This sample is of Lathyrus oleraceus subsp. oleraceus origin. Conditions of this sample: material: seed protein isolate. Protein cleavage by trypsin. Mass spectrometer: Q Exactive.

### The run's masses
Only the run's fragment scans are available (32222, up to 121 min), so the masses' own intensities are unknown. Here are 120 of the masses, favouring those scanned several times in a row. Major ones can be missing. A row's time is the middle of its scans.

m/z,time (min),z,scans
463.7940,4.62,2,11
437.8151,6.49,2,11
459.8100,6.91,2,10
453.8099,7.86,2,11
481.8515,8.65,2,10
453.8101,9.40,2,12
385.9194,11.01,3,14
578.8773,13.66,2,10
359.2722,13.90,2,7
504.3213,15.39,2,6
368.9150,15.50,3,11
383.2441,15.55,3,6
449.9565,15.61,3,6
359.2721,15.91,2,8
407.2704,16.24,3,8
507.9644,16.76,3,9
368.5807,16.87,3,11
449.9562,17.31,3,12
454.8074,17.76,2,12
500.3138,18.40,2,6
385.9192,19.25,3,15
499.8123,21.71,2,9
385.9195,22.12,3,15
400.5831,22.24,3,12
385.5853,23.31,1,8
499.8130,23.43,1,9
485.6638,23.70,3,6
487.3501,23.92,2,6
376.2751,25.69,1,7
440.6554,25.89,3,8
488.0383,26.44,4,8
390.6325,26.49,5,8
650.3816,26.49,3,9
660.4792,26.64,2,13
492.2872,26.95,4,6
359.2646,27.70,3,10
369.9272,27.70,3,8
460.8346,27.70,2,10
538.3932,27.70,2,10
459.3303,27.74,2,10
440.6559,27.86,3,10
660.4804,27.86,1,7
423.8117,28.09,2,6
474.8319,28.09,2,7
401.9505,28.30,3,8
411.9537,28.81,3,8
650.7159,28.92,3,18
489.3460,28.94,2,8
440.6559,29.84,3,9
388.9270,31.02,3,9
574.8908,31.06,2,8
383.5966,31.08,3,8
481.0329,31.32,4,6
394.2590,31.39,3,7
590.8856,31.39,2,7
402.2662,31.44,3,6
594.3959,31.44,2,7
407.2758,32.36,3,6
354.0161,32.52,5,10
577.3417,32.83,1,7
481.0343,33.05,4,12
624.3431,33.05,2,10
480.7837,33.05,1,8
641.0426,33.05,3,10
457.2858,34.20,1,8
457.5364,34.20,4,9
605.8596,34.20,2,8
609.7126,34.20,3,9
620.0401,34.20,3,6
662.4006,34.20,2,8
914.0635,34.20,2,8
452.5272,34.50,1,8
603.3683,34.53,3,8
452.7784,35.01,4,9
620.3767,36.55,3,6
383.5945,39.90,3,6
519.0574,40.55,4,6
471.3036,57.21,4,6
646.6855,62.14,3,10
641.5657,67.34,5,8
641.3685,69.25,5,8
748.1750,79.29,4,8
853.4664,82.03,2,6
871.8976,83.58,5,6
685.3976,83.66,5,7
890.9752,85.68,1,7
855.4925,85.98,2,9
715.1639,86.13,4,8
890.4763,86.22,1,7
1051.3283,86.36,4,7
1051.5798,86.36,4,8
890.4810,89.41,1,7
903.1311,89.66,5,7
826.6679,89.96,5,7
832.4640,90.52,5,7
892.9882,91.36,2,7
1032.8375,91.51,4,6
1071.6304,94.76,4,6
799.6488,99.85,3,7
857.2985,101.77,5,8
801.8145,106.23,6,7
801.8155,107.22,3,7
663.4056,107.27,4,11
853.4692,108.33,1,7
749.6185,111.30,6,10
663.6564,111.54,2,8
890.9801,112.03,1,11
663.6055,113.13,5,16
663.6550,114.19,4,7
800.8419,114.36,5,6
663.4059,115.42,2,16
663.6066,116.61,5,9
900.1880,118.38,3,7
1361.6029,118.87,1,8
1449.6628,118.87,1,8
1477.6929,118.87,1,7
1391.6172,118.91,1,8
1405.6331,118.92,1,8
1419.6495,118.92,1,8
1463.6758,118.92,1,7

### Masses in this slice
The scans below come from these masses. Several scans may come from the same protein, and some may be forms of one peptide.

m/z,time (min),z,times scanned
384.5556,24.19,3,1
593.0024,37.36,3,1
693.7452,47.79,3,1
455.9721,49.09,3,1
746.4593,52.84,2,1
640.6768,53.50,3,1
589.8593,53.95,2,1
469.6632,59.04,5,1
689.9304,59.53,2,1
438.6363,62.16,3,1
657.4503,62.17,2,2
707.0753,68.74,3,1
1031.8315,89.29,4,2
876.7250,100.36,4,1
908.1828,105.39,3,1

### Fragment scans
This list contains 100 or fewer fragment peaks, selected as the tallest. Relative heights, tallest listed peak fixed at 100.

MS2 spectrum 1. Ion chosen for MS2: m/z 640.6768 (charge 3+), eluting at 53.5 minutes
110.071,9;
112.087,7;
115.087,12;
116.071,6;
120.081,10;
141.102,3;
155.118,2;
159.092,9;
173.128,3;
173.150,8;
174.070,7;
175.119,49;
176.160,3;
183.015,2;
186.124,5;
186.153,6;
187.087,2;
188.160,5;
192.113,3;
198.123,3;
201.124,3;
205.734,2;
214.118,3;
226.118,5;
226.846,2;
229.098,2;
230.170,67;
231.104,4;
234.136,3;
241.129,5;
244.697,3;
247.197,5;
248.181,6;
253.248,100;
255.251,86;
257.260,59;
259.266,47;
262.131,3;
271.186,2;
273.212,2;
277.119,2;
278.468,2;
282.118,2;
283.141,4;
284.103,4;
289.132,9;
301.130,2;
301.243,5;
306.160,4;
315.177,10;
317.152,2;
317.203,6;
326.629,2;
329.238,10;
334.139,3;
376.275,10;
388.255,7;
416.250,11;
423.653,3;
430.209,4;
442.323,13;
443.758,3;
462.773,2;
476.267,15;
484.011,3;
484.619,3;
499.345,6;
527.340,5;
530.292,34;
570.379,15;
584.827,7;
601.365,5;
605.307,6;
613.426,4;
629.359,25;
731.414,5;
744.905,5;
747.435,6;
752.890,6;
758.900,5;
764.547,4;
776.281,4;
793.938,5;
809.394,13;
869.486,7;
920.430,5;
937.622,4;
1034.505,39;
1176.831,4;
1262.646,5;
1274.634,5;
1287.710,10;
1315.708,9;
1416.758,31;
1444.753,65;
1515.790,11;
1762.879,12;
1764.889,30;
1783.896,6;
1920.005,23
First choice: [+229.1629]-WNVTRPQGFEAVMR (confident, 99%)
Protein: Protein transport protein Sec24-like At4g32640 (KIW84_066222, A0A9D4WF72)
Peak assignments: y1 at 175.12, y2 at 306.16, y4 at 476.27, y5 at 605.31, y7 at 809.39, y9 at 1034.51, y13^2+ at 752.89, b1 at 416.25, b2 at 530.29, b3 at 629.36, b5^2+ at 443.76, b8^2+ at 584.83, b9 at 1315.71, b10 at 1444.75, b11 at 1515.79, y2-17 at 289.13, y8-17 at 920.43, y11-17 at 1274.63, b5-17 at 869.49, a1 at 388.26, a3 at 601.37, a9 at 1287.71, a10 at 1416.76, prec at 1920.01, int(PQG) at 283.14, int(GFE) at 334.14, int(PQGF) at 430.21, immonium R-17 at 112.09, immonium F at 120.08, immonium W at 159.09, intact tag at 230.17

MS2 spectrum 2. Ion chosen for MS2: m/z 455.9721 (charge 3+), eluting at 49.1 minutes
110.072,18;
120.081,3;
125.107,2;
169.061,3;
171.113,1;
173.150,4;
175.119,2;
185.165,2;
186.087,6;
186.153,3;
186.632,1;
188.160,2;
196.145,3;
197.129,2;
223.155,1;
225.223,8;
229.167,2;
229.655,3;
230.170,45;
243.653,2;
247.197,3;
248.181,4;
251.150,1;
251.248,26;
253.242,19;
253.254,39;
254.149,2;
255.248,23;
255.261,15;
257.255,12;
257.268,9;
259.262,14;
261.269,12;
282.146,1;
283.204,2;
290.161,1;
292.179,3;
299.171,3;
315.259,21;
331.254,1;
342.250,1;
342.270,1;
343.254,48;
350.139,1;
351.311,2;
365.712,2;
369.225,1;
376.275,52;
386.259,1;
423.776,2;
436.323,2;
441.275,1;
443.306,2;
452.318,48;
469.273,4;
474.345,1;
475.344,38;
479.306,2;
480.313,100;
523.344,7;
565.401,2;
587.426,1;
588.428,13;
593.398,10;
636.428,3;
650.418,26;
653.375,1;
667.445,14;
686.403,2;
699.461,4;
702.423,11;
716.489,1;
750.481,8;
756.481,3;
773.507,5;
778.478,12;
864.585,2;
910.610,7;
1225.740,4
First choice: [+229.1629]-LHIGQLVK[+229.1629] (confident, 99%)
Protein: Syntaxin-22 (KIW84_024007, A0A9D4YEF9)
Peak assignments: y1 at 376.28, y2 at 475.34, y3 at 588.43, y4 at 716.49, y5 at 773.51, b1 at 343.25, b2 at 480.31, b3 at 593.40, b4 at 650.42, b5 at 778.48, y4-17 at 699.46, y5-17 at 756.48, a1 at 315.26, a2 at 452.32, a3 at 565.40, a5 at 750.48, int(IG) at 171.11, int(GQ) at 186.09, int(HI-28) at 223.16, int(HI) at 251.15, int(IGQ) at 299.17, immonium H at 110.07, intact tag at 230.17

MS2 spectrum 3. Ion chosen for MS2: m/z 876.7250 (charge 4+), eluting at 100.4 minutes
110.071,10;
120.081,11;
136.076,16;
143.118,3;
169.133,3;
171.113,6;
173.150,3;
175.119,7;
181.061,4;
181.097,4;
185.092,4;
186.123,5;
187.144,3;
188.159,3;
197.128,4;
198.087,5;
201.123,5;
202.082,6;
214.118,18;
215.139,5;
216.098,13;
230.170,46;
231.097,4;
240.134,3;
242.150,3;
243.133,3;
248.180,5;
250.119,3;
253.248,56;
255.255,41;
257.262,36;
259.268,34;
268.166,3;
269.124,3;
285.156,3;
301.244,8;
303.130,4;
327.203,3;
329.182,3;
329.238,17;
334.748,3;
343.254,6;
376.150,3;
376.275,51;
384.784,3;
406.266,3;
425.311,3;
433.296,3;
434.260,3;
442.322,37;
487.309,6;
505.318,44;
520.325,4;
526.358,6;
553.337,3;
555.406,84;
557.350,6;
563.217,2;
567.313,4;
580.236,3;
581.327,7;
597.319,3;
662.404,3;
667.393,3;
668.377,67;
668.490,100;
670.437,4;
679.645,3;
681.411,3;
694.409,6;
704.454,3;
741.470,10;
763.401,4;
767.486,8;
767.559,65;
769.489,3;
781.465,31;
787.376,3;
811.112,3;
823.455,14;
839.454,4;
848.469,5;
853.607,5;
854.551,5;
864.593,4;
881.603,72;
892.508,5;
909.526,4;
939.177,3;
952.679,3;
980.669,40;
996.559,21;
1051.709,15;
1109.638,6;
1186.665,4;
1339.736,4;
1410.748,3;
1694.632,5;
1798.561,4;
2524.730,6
First choice: [+229.1629]-VLIIVNVASQC[+45.9877]GLTNSNYTELSQLYEK[+229.1629] (fairly confident, 90%)
Protein: Glutathione peroxidase (KIW84_070882, A0A9D4ZU59)
Peak assignments: y1 at 376.28, y2 at 505.32, y3 at 668.38, y4 at 781.47, y5 at 909.53, y6 at 996.56, y7 at 1109.64, y9 at 1339.74, b1 at 329.24, b2 at 442.32, b3 at 555.41, b4 at 668.49, b5 at 767.56, b6 at 881.60, b7 at 980.67, b8 at 1051.71, y2-18 at 487.31, a1 at 301.24, a6 at 853.61, a7 at 952.68, int(VA-28) at 143.12, int(VA) at 171.11, int(VN-28) at 186.12, int(LT-28) at 187.14, int(LT-18) at 197.13, int(SQ-18) at 198.09, int(LS) at 201.12, int(NS) at 202.08, int(VN) at 214.12, int(LT) at 215.14, int(SQ) at 216.10, int(TE) at 231.10, int(QL) at 242.15, int(EL) at 243.13, int(NVA) at 285.16, int(TNS) at 303.13, int(IVN) at 327.20, int(LTN) at 329.18, immonium Y at 136.08, intact tag at 230.17

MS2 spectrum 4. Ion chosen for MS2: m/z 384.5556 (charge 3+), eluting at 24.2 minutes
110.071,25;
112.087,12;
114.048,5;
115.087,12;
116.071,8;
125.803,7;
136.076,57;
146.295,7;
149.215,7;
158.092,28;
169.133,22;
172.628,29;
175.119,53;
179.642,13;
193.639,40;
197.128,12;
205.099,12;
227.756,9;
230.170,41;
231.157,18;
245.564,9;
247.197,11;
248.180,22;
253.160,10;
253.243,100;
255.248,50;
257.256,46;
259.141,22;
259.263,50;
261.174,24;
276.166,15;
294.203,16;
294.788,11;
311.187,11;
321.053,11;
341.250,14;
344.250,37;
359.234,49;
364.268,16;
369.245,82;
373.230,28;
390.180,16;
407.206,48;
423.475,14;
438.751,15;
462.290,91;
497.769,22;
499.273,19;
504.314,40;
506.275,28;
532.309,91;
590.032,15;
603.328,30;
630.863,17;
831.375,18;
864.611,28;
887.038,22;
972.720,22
First choice: [+229.1629]-RYPVMTR (confident, 98%)
Protein: Alpha-galactosidase (KIW84_033899, A0A9D4XZU2)
Peak assignments: y1 at 175.12, y2 at 276.17, y3 at 407.21, y4 at 506.28, y5 at 603.33, b1^2+ at 193.64, b4^2+ at 373.23, b5^2+ at 438.75, y1-17 at 158.09, y2-17 at 259.14, y3-17 at 390.18, b2-17 at 532.31, immonium R-17 at 112.09, immonium Y at 136.08, intact tag at 230.17

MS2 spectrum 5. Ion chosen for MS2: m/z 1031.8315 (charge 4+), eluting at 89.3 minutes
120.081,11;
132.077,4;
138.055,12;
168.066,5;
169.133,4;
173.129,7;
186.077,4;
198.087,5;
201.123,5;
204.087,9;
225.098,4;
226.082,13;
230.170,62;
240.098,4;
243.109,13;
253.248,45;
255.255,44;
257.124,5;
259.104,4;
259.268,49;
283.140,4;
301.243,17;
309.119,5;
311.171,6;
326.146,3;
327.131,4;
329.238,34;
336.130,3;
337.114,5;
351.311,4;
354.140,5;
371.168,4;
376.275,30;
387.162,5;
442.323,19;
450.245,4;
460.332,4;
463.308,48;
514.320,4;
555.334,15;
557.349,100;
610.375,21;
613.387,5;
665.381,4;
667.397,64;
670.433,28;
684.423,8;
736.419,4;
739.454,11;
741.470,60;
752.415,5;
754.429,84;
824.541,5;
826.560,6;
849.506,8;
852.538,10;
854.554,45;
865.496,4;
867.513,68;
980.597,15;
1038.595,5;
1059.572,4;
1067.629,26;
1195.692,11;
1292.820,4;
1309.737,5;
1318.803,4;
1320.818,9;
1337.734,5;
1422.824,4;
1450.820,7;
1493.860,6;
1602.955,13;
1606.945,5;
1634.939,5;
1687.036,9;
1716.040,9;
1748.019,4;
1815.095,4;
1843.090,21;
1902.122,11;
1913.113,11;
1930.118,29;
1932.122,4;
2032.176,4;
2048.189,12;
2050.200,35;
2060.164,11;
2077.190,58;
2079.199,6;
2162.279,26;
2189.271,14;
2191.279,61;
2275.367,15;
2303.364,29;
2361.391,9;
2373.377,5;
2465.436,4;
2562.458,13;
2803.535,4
First choice: unassigned
A peptide near this m/z would explain some peaks: [+229.1629]-VLDLAIPVNRPGQIQSFLLSGNQNQQSILSGFSK[+229.1629] (4+, m/z 1032.59): y1 at 376.28, b2 at 442.32, y2 at 463.31, b3 at 557.35, y3 at 610.38, y4 at 667.40, b4 at 670.43, b5 at 741.47, y5 at 754.43, b6 at 854.55, y6 at 867.51, y7 at 980.60, y8 at 1067.63, y9 at 1195.69, b10 at 1320.82, b13 at 1602.96, b14 at 1716.04, b18 at 2191.28, b22 at 2562.46

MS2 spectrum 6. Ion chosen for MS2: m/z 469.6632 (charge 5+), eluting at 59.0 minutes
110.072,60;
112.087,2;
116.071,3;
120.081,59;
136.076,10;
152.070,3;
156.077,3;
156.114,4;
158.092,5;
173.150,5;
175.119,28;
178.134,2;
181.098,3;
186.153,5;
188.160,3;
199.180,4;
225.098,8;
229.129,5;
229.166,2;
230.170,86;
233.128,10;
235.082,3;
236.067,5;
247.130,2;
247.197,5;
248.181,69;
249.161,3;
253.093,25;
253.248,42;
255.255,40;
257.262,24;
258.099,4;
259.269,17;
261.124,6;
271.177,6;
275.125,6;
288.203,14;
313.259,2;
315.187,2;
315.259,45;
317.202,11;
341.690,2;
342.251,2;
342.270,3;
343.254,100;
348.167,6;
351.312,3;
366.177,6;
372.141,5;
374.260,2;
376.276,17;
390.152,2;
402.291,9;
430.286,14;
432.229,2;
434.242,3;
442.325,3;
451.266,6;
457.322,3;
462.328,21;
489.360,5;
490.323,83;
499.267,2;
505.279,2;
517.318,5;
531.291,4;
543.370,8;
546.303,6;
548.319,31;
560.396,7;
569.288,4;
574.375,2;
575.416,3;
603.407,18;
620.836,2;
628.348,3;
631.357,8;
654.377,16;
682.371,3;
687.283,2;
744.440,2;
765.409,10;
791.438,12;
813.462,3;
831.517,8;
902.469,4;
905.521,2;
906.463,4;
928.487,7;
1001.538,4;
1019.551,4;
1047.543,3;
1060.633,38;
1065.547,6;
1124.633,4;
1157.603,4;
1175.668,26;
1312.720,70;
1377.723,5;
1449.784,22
First choice: no confident match

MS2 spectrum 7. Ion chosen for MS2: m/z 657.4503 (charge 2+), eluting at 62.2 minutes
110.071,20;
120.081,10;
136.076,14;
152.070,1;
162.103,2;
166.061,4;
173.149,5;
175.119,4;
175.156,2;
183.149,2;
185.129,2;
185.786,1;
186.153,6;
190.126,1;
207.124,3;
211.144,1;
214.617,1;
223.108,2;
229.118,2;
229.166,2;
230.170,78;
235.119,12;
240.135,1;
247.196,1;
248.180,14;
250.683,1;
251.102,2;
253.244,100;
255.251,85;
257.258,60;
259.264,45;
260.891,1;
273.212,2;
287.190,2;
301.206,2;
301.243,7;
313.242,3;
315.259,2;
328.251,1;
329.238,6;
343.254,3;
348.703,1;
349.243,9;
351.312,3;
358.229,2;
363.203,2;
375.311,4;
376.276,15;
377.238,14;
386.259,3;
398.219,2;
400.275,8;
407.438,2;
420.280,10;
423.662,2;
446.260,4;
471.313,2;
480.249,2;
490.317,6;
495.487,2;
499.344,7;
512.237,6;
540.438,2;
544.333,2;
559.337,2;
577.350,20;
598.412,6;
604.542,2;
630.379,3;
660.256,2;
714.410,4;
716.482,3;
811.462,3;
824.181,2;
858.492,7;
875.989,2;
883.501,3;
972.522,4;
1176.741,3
First choice: [+229.1629]-VAVVLLNK[+229.1629] (fairly confident, 90%)
Protein: Alpha-galactosidase (KIW84_033899, A0A9D4XZU2)
Peak assignments: y1 at 376.28, y2 at 490.32, y4 at 716.48, b1 at 329.24, b2 at 400.28, b3 at 499.34, b4 at 598.41, a1 at 301.24, intact tag at 230.17

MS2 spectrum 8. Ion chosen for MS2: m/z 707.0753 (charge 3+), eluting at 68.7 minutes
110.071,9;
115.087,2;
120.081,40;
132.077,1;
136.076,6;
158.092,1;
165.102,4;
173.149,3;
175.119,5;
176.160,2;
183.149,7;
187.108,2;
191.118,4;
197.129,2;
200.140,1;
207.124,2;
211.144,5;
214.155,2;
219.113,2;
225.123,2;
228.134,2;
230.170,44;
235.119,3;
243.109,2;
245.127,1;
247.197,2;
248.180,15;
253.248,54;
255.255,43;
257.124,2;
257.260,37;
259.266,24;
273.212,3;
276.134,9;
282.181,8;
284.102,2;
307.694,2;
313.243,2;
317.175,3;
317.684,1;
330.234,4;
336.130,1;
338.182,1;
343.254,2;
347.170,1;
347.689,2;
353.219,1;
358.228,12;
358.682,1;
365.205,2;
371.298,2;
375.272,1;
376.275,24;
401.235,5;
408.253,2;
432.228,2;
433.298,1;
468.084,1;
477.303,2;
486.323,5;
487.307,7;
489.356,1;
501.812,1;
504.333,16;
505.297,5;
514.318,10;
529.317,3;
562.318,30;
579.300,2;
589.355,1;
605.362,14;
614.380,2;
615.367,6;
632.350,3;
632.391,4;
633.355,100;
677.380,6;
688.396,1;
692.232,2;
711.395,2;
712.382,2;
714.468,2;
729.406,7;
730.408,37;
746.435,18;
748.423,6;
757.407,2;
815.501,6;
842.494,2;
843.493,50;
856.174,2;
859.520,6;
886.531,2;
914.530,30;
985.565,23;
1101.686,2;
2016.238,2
First choice: [+229.1629]-QFGAPLAAFQINQQK[+229.1629] (confident, 99%)
Protein: Acyl-coenzyme A oxidase 4 (KIW84_034160, A0A9D4Y398)
Peak assignments: y1 at 376.28, y2 at 504.33, y3 at 632.39, y4 at 746.44, y5 at 859.52, b1 at 358.23, b2 at 505.30, b3 at 562.32, b4 at 633.36, b5 at 730.41, b6 at 843.49, b7 at 914.53, b8 at 985.57, y2-18 at 486.32, y2-17 at 487.31, y3-18 at 614.38, y3-17 at 615.37, y4-17 at 729.41, y4-17^2+ at 365.21, y5-17 at 842.49, a1 at 330.23, a2 at 477.30, a4 at 605.36, a6 at 815.50, a7 at 886.53, int(PL-28) at 183.15, int(AF-28) at 191.12, int(IN-28) at 200.14, int(PL) at 211.14, int(AF) at 219.11, int(IN) at 228.13, int(NQ) at 243.11, int(QQ) at 257.12, int(FQ) at 276.13, int(APL) at 282.18, int(AFQ) at 347.17, int(APLA) at 353.22, immonium F at 120.08, intact tag at 230.17

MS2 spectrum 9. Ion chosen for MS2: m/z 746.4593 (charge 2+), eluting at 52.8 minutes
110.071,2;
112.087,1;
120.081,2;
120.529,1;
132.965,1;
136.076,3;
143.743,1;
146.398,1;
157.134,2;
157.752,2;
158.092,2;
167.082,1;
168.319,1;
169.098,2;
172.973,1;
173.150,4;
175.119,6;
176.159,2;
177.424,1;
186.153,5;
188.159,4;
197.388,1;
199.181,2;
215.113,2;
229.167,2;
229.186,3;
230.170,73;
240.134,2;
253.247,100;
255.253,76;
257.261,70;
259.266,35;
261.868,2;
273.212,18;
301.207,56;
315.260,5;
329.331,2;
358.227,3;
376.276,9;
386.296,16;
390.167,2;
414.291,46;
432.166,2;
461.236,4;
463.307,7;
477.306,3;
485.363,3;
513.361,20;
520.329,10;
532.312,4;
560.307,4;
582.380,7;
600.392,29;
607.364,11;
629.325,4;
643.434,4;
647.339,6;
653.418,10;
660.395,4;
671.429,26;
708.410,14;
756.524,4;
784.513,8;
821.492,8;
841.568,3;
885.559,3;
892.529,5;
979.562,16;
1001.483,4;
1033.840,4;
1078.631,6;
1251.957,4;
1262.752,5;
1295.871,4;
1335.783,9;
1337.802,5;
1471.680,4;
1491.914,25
First choice: [+229.1629]-AIVSAITSGSK[+229.1629] (confident, 99%)
Protein: Dihydroorotase, mitochondrial (KIW84_073797, A0A9D4VPV0)
Peak assignments: y1 at 376.28, y2 at 463.31, y3 at 520.33, y4 at 607.36, y5 at 708.41, y6 at 821.49, y7 at 892.53, y8 at 979.56, y9 at 1078.63, b1 at 301.21, b2 at 414.29, b3 at 513.36, b4 at 600.39, b5 at 671.43, b6 at 784.51, b7 at 885.56, b4-18 at 582.38, b5-18 at 653.42, a1 at 273.21, a2 at 386.30, a3 at 485.36, a5 at 643.43, prec at 1491.91, intact tag at 230.17

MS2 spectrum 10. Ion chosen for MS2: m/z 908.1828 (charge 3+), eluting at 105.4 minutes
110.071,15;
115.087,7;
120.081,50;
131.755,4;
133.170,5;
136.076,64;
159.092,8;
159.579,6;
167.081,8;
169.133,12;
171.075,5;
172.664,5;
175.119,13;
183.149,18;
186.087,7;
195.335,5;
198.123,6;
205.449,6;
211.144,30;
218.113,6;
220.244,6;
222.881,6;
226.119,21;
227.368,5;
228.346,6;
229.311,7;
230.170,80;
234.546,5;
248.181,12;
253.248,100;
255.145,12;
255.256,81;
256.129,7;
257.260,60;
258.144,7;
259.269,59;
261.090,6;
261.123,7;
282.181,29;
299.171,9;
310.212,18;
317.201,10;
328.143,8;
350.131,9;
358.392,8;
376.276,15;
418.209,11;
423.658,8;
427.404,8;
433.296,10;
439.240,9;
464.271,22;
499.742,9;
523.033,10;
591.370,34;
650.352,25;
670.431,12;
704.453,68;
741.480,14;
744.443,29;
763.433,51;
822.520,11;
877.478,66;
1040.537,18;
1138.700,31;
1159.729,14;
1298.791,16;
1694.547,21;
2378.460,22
First choice: [+229.1629]-SFWINYVSSLSAPLAIPLVYPR (fairly confident, 90%)
Protein: Protein transport protein Sec24-like At4g32640 (KIW84_066222, A0A9D4WF72)
Peak assignments: y1 at 175.12, y6 at 744.44, y10 at 1138.70, b1 at 317.20, b2 at 464.27, b3 at 650.35, b4 at 763.43, b5 at 877.48, b6 at 1040.54, y2-17 at 255.15, y3-17 at 418.21, int(SAP) at 256.13, int(APL) at 282.18, int(PLV) at 310.21, immonium F at 120.08, immonium Y at 136.08, immonium W at 159.09, intact tag at 230.17

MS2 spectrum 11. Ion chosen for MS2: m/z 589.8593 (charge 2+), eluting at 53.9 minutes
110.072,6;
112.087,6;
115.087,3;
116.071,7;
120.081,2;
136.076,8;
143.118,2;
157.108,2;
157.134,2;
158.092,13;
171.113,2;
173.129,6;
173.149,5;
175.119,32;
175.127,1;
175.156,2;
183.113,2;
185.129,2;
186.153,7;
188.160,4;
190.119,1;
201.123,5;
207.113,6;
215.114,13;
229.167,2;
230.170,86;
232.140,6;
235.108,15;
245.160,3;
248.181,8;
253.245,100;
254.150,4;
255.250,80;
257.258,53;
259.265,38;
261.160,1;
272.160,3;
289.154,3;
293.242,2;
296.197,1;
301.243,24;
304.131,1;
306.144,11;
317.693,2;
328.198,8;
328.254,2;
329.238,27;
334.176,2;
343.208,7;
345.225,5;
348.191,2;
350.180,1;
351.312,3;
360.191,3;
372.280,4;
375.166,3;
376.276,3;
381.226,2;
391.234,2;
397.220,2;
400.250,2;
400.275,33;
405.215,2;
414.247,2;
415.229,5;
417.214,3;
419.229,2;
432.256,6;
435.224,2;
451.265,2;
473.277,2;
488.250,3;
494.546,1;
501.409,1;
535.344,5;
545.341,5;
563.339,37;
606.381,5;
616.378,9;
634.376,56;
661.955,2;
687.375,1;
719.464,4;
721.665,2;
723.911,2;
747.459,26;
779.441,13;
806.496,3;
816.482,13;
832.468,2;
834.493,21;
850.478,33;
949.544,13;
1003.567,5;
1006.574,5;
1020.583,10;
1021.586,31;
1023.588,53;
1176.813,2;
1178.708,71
First choice: [+229.1629]-VAYALSLGR (confident, 99%)
Protein: Triose-phosphate isomerase (KIW84_057850, A0A9D5ANH2)
Peak assignments: y1 at 175.12, y2 at 232.14, y3 at 345.23, y4 at 432.26, y5 at 545.34, y6 at 616.38, y7 at 779.44, y8 at 850.48, b1 at 329.24, b2 at 400.28, b3 at 563.34, b4 at 634.38, b5 at 747.46, b6 at 834.49, y1-18 at 157.11, y1-17 at 158.09, y2-17 at 215.11, y3-17 at 328.20, y4-18 at 414.25, y4-17 at 415.23, y8-18 at 832.47, b6-18 at 816.48, a1 at 301.24, a2 at 372.28, a3 at 535.34, a4 at 606.38, a5 at 719.46, a6 at 806.50, prec at 1178.71, int(ALS-18) at 254.15, int(ALS) at 272.16, int(AYA) at 306.14, int(YAL) at 348.19, int(AYAL) at 419.23, int(YALS) at 435.22, immonium R-17 at 112.09, immonium Y at 136.08, intact tag at 230.17

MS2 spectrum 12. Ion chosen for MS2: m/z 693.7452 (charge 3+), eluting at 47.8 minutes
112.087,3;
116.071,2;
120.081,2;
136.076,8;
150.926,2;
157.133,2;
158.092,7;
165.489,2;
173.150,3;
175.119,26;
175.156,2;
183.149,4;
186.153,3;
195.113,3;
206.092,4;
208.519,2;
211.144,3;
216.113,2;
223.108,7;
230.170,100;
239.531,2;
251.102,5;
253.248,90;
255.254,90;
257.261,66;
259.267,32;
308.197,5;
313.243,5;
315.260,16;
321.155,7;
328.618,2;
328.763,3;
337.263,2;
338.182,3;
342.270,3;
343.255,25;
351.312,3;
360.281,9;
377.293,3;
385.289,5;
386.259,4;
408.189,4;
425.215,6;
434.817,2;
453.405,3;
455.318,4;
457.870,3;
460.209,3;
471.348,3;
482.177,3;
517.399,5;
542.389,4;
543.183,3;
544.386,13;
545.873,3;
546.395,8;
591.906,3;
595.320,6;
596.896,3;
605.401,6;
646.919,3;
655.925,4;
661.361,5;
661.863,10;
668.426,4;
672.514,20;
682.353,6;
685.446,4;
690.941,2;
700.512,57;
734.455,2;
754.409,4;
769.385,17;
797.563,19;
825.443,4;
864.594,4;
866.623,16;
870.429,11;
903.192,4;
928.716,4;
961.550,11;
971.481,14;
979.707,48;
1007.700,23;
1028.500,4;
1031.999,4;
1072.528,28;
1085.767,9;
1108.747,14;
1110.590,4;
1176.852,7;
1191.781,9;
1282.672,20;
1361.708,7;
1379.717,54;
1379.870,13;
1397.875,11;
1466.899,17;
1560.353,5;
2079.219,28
First choice: [+229.1629]-LK[+229.1629]PPITTTSSAVSYR (confident, 99%)
Protein: Dihydroorotase, mitochondrial (KIW84_073797, A0A9D4VPV0)
Peak assignments: y1 at 175.12, y2 at 338.18, y3 at 425.22, y5 at 595.32, y6 at 682.35, y7 at 769.39, y8 at 870.43, y9 at 971.48, y10 at 1072.53, y12 at 1282.67, y13 at 1379.72, b1 at 343.26, b2 at 700.51, b3 at 797.56, b5 at 1007.70, b6 at 1108.75, b7^2+ at 605.40, b8^2+ at 655.93, b9 at 1397.88, y1-17 at 158.09, y2-17 at 321.16, y3-17 at 408.19, y13-18 at 1361.71, b6-18^2+ at 545.87, b7-18 at 1191.78, b8-18^2+ at 646.92, b9-18 at 1379.87, b10-18 at 1466.90, a1 at 315.26, a2 at 672.51, a5 at 979.71, prec at 2079.22, int(PPI) at 308.20, immonium R-17 at 112.09, immonium Y at 136.08, intact tag at 230.17

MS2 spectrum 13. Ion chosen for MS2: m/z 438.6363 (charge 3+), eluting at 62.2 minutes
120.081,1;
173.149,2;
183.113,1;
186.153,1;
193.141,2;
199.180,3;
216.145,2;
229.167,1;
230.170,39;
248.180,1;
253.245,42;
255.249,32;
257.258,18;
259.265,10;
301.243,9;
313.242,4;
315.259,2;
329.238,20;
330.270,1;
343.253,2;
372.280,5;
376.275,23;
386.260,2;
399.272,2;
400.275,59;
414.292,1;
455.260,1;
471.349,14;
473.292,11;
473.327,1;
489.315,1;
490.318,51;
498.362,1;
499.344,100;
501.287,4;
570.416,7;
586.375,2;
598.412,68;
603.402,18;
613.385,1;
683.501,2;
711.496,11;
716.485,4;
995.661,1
The same neutral mass as scan 7, in a different charge state and at about the same time. Recurring here: that scan's b1, b2, b3, b4, y1, y2 and y4.
First choice: [+229.1629]-VAVVLLNK[+229.1629] (confident, 99%)
Protein: Alpha-galactosidase (KIW84_033899, A0A9D4XZU2)
Peak assignments: y1 at 376.28, y2 at 490.32, y3 at 603.40, y4 at 716.49, b1 at 329.24, b2 at 400.28, b3 at 499.34, b4 at 598.41, b5 at 711.50, y2-17 at 473.29, y3-17 at 586.38, a1 at 301.24, a2 at 372.28, a3 at 471.35, a4 at 570.42, a5 at 683.50, intact tag at 230.17

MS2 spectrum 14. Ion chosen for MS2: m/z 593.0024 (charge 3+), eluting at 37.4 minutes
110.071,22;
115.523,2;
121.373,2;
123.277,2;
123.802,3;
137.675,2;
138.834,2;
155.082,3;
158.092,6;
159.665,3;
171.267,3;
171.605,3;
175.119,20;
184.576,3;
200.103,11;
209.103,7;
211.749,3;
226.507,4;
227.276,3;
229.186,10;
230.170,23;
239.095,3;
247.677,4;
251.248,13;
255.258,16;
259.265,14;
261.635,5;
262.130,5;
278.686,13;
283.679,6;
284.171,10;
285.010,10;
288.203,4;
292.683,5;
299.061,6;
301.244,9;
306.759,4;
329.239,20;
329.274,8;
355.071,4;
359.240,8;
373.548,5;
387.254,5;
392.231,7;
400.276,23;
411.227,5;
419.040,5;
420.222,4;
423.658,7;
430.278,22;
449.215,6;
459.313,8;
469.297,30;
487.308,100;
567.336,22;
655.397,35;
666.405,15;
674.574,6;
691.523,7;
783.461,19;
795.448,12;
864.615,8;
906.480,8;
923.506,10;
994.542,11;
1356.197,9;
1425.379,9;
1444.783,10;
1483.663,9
First choice: [+229.1629]-VASPAQAQEVHAALR (confident, 99%)
Protein: Triose-phosphate isomerase (KIW84_057850, A0A9D5ANH2)
Peak assignments: y1 at 175.12, y2 at 288.20, y3 at 359.24, y4 at 430.28, y5 at 567.34, y5^2+ at 284.17, y6 at 666.41, y7 at 795.45, y8 at 923.51, y9 at 994.54, b1 at 329.24, b2 at 400.28, b3 at 487.31, b5 at 655.40, b6 at 783.46, y1-17 at 158.09, y8-17 at 906.48, b3-18 at 469.30, a1 at 301.24, a3 at 459.31, int(AQ) at 200.10, int(HA) at 209.10, immonium H at 110.07, intact tag at 230.17

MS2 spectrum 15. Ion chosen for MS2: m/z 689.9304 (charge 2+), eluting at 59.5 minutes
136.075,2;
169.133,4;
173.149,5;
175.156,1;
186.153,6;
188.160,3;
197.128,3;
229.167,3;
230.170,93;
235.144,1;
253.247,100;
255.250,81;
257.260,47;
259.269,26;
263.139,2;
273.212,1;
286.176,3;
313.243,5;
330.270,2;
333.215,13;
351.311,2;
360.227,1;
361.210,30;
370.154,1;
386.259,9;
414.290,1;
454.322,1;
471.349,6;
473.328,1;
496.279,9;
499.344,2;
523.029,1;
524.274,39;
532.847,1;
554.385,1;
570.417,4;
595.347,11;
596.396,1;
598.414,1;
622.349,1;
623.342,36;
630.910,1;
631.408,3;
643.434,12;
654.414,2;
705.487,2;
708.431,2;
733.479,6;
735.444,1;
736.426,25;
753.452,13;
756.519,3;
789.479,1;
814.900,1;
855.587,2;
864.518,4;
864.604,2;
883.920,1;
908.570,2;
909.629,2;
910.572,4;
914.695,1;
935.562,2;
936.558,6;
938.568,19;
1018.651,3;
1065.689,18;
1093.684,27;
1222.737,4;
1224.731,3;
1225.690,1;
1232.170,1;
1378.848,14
First choice: [+229.1629]-MYVLK[+229.1629]PVA (confident, 99%)
Protein: Alpha-galactosidase (KIW84_033899, A0A9D4XZU2)
Peak assignments: y3 at 286.18, y4 at 643.43, y5 at 756.52, y6 at 855.59, y7 at 1018.65, b1 at 361.21, b2 at 524.27, b3 at 623.34, b4 at 736.43, b5 at 1093.68, a1 at 333.22, a2 at 496.28, a3 at 595.35, a4 at 708.43, a5 at 1065.69, prec at 1378.85, int(K[+229.1629]PV) at 554.39, int(VLK[+229.1629]) at 570.42, int(YVLK[+229.1629]) at 733.48, immonium Y at 136.08, intact tag at 230.17

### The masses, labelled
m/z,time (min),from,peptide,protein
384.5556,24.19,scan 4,[+229.1629]-RYPVMTR,Alpha-galactosidase (A0A9D4XZU2)
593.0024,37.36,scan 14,[+229.1629]-VASPAQAQEVHAALR,Triose-phosphate isomerase (A0A9D5ANH2)
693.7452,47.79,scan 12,[+229.1629]-LK[+229.1629]PPITTTSSAVSYR,"Dihydroorotase, mitochondrial (A0A9D4VPV0)"
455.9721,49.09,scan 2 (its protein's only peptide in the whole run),[+229.1629]-LHIGQLVK[+229.1629],Syntaxin-22 (A0A9D4YEF9) (rests on one peptide)
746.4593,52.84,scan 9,[+229.1629]-AIVSAITSGSK[+229.1629],"Dihydroorotase, mitochondrial (A0A9D4VPV0)"
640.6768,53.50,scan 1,[+229.1629]-WNVTRPQGFEAVMR,Protein transport protein Sec24-like At4g32640 (A0A9D4WF72)
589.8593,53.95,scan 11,[+229.1629]-VAYALSLGR,Triose-phosphate isomerase (A0A9D5ANH2)
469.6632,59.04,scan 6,unlabelled,-
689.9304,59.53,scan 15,[+229.1629]-MYVLK[+229.1629]PVA,Alpha-galactosidase (A0A9D4XZU2)
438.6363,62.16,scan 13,[+229.1629]-VAVVLLNK[+229.1629],Alpha-galactosidase (A0A9D4XZU2)
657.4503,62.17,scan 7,[+229.1629]-VAVVLLNK[+229.1629],Alpha-galactosidase (A0A9D4XZU2)
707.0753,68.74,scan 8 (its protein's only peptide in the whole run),[+229.1629]-QFGAPLAAFQINQQK[+229.1629],Acyl-coenzyme A oxidase 4 (A0A9D4Y398) (rests on one peptide)
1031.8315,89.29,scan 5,unlabelled,-
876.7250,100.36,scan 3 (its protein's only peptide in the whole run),[+229.1629]-VLIIVNVASQC[+45.9877]GLTNSNYTELSQLYEK[+229.1629],Glutathione peroxidase (A0A9D4ZU59) (rests on one peptide)
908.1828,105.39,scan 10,[+229.1629]-SFWINYVSSLSAPLAIPLVYPR,Protein transport protein Sec24-like At4g32640 (A0A9D4WF72)

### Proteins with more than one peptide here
- Scans 1 and 10: 2 peptides of Protein transport protein Sec24-like At4g32640 (KIW84_066222, A0A9D4WF72). These scans cover residues 731-744 and 917-938 of its 1084 residues.
- Scans 4, 7, 13 and 15: 3 peptides of Alpha-galactosidase (KIW84_033899, A0A9D4XZU2). These scans cover residues 182-188, 339-346 and 398-405 of its 405 residues.
- Scans 9 and 12: 2 peptides of Dihydroorotase, mitochondrial (KIW84_073797, A0A9D4VPV0). These scans cover residues 41-55 and 231-241 of its 346 residues.
- Scans 11 and 14: 2 peptides of Triose-phosphate isomerase (KIW84_057850, A0A9D5ANH2). These scans cover residues 114-122 and 176-190 of its 252 residues.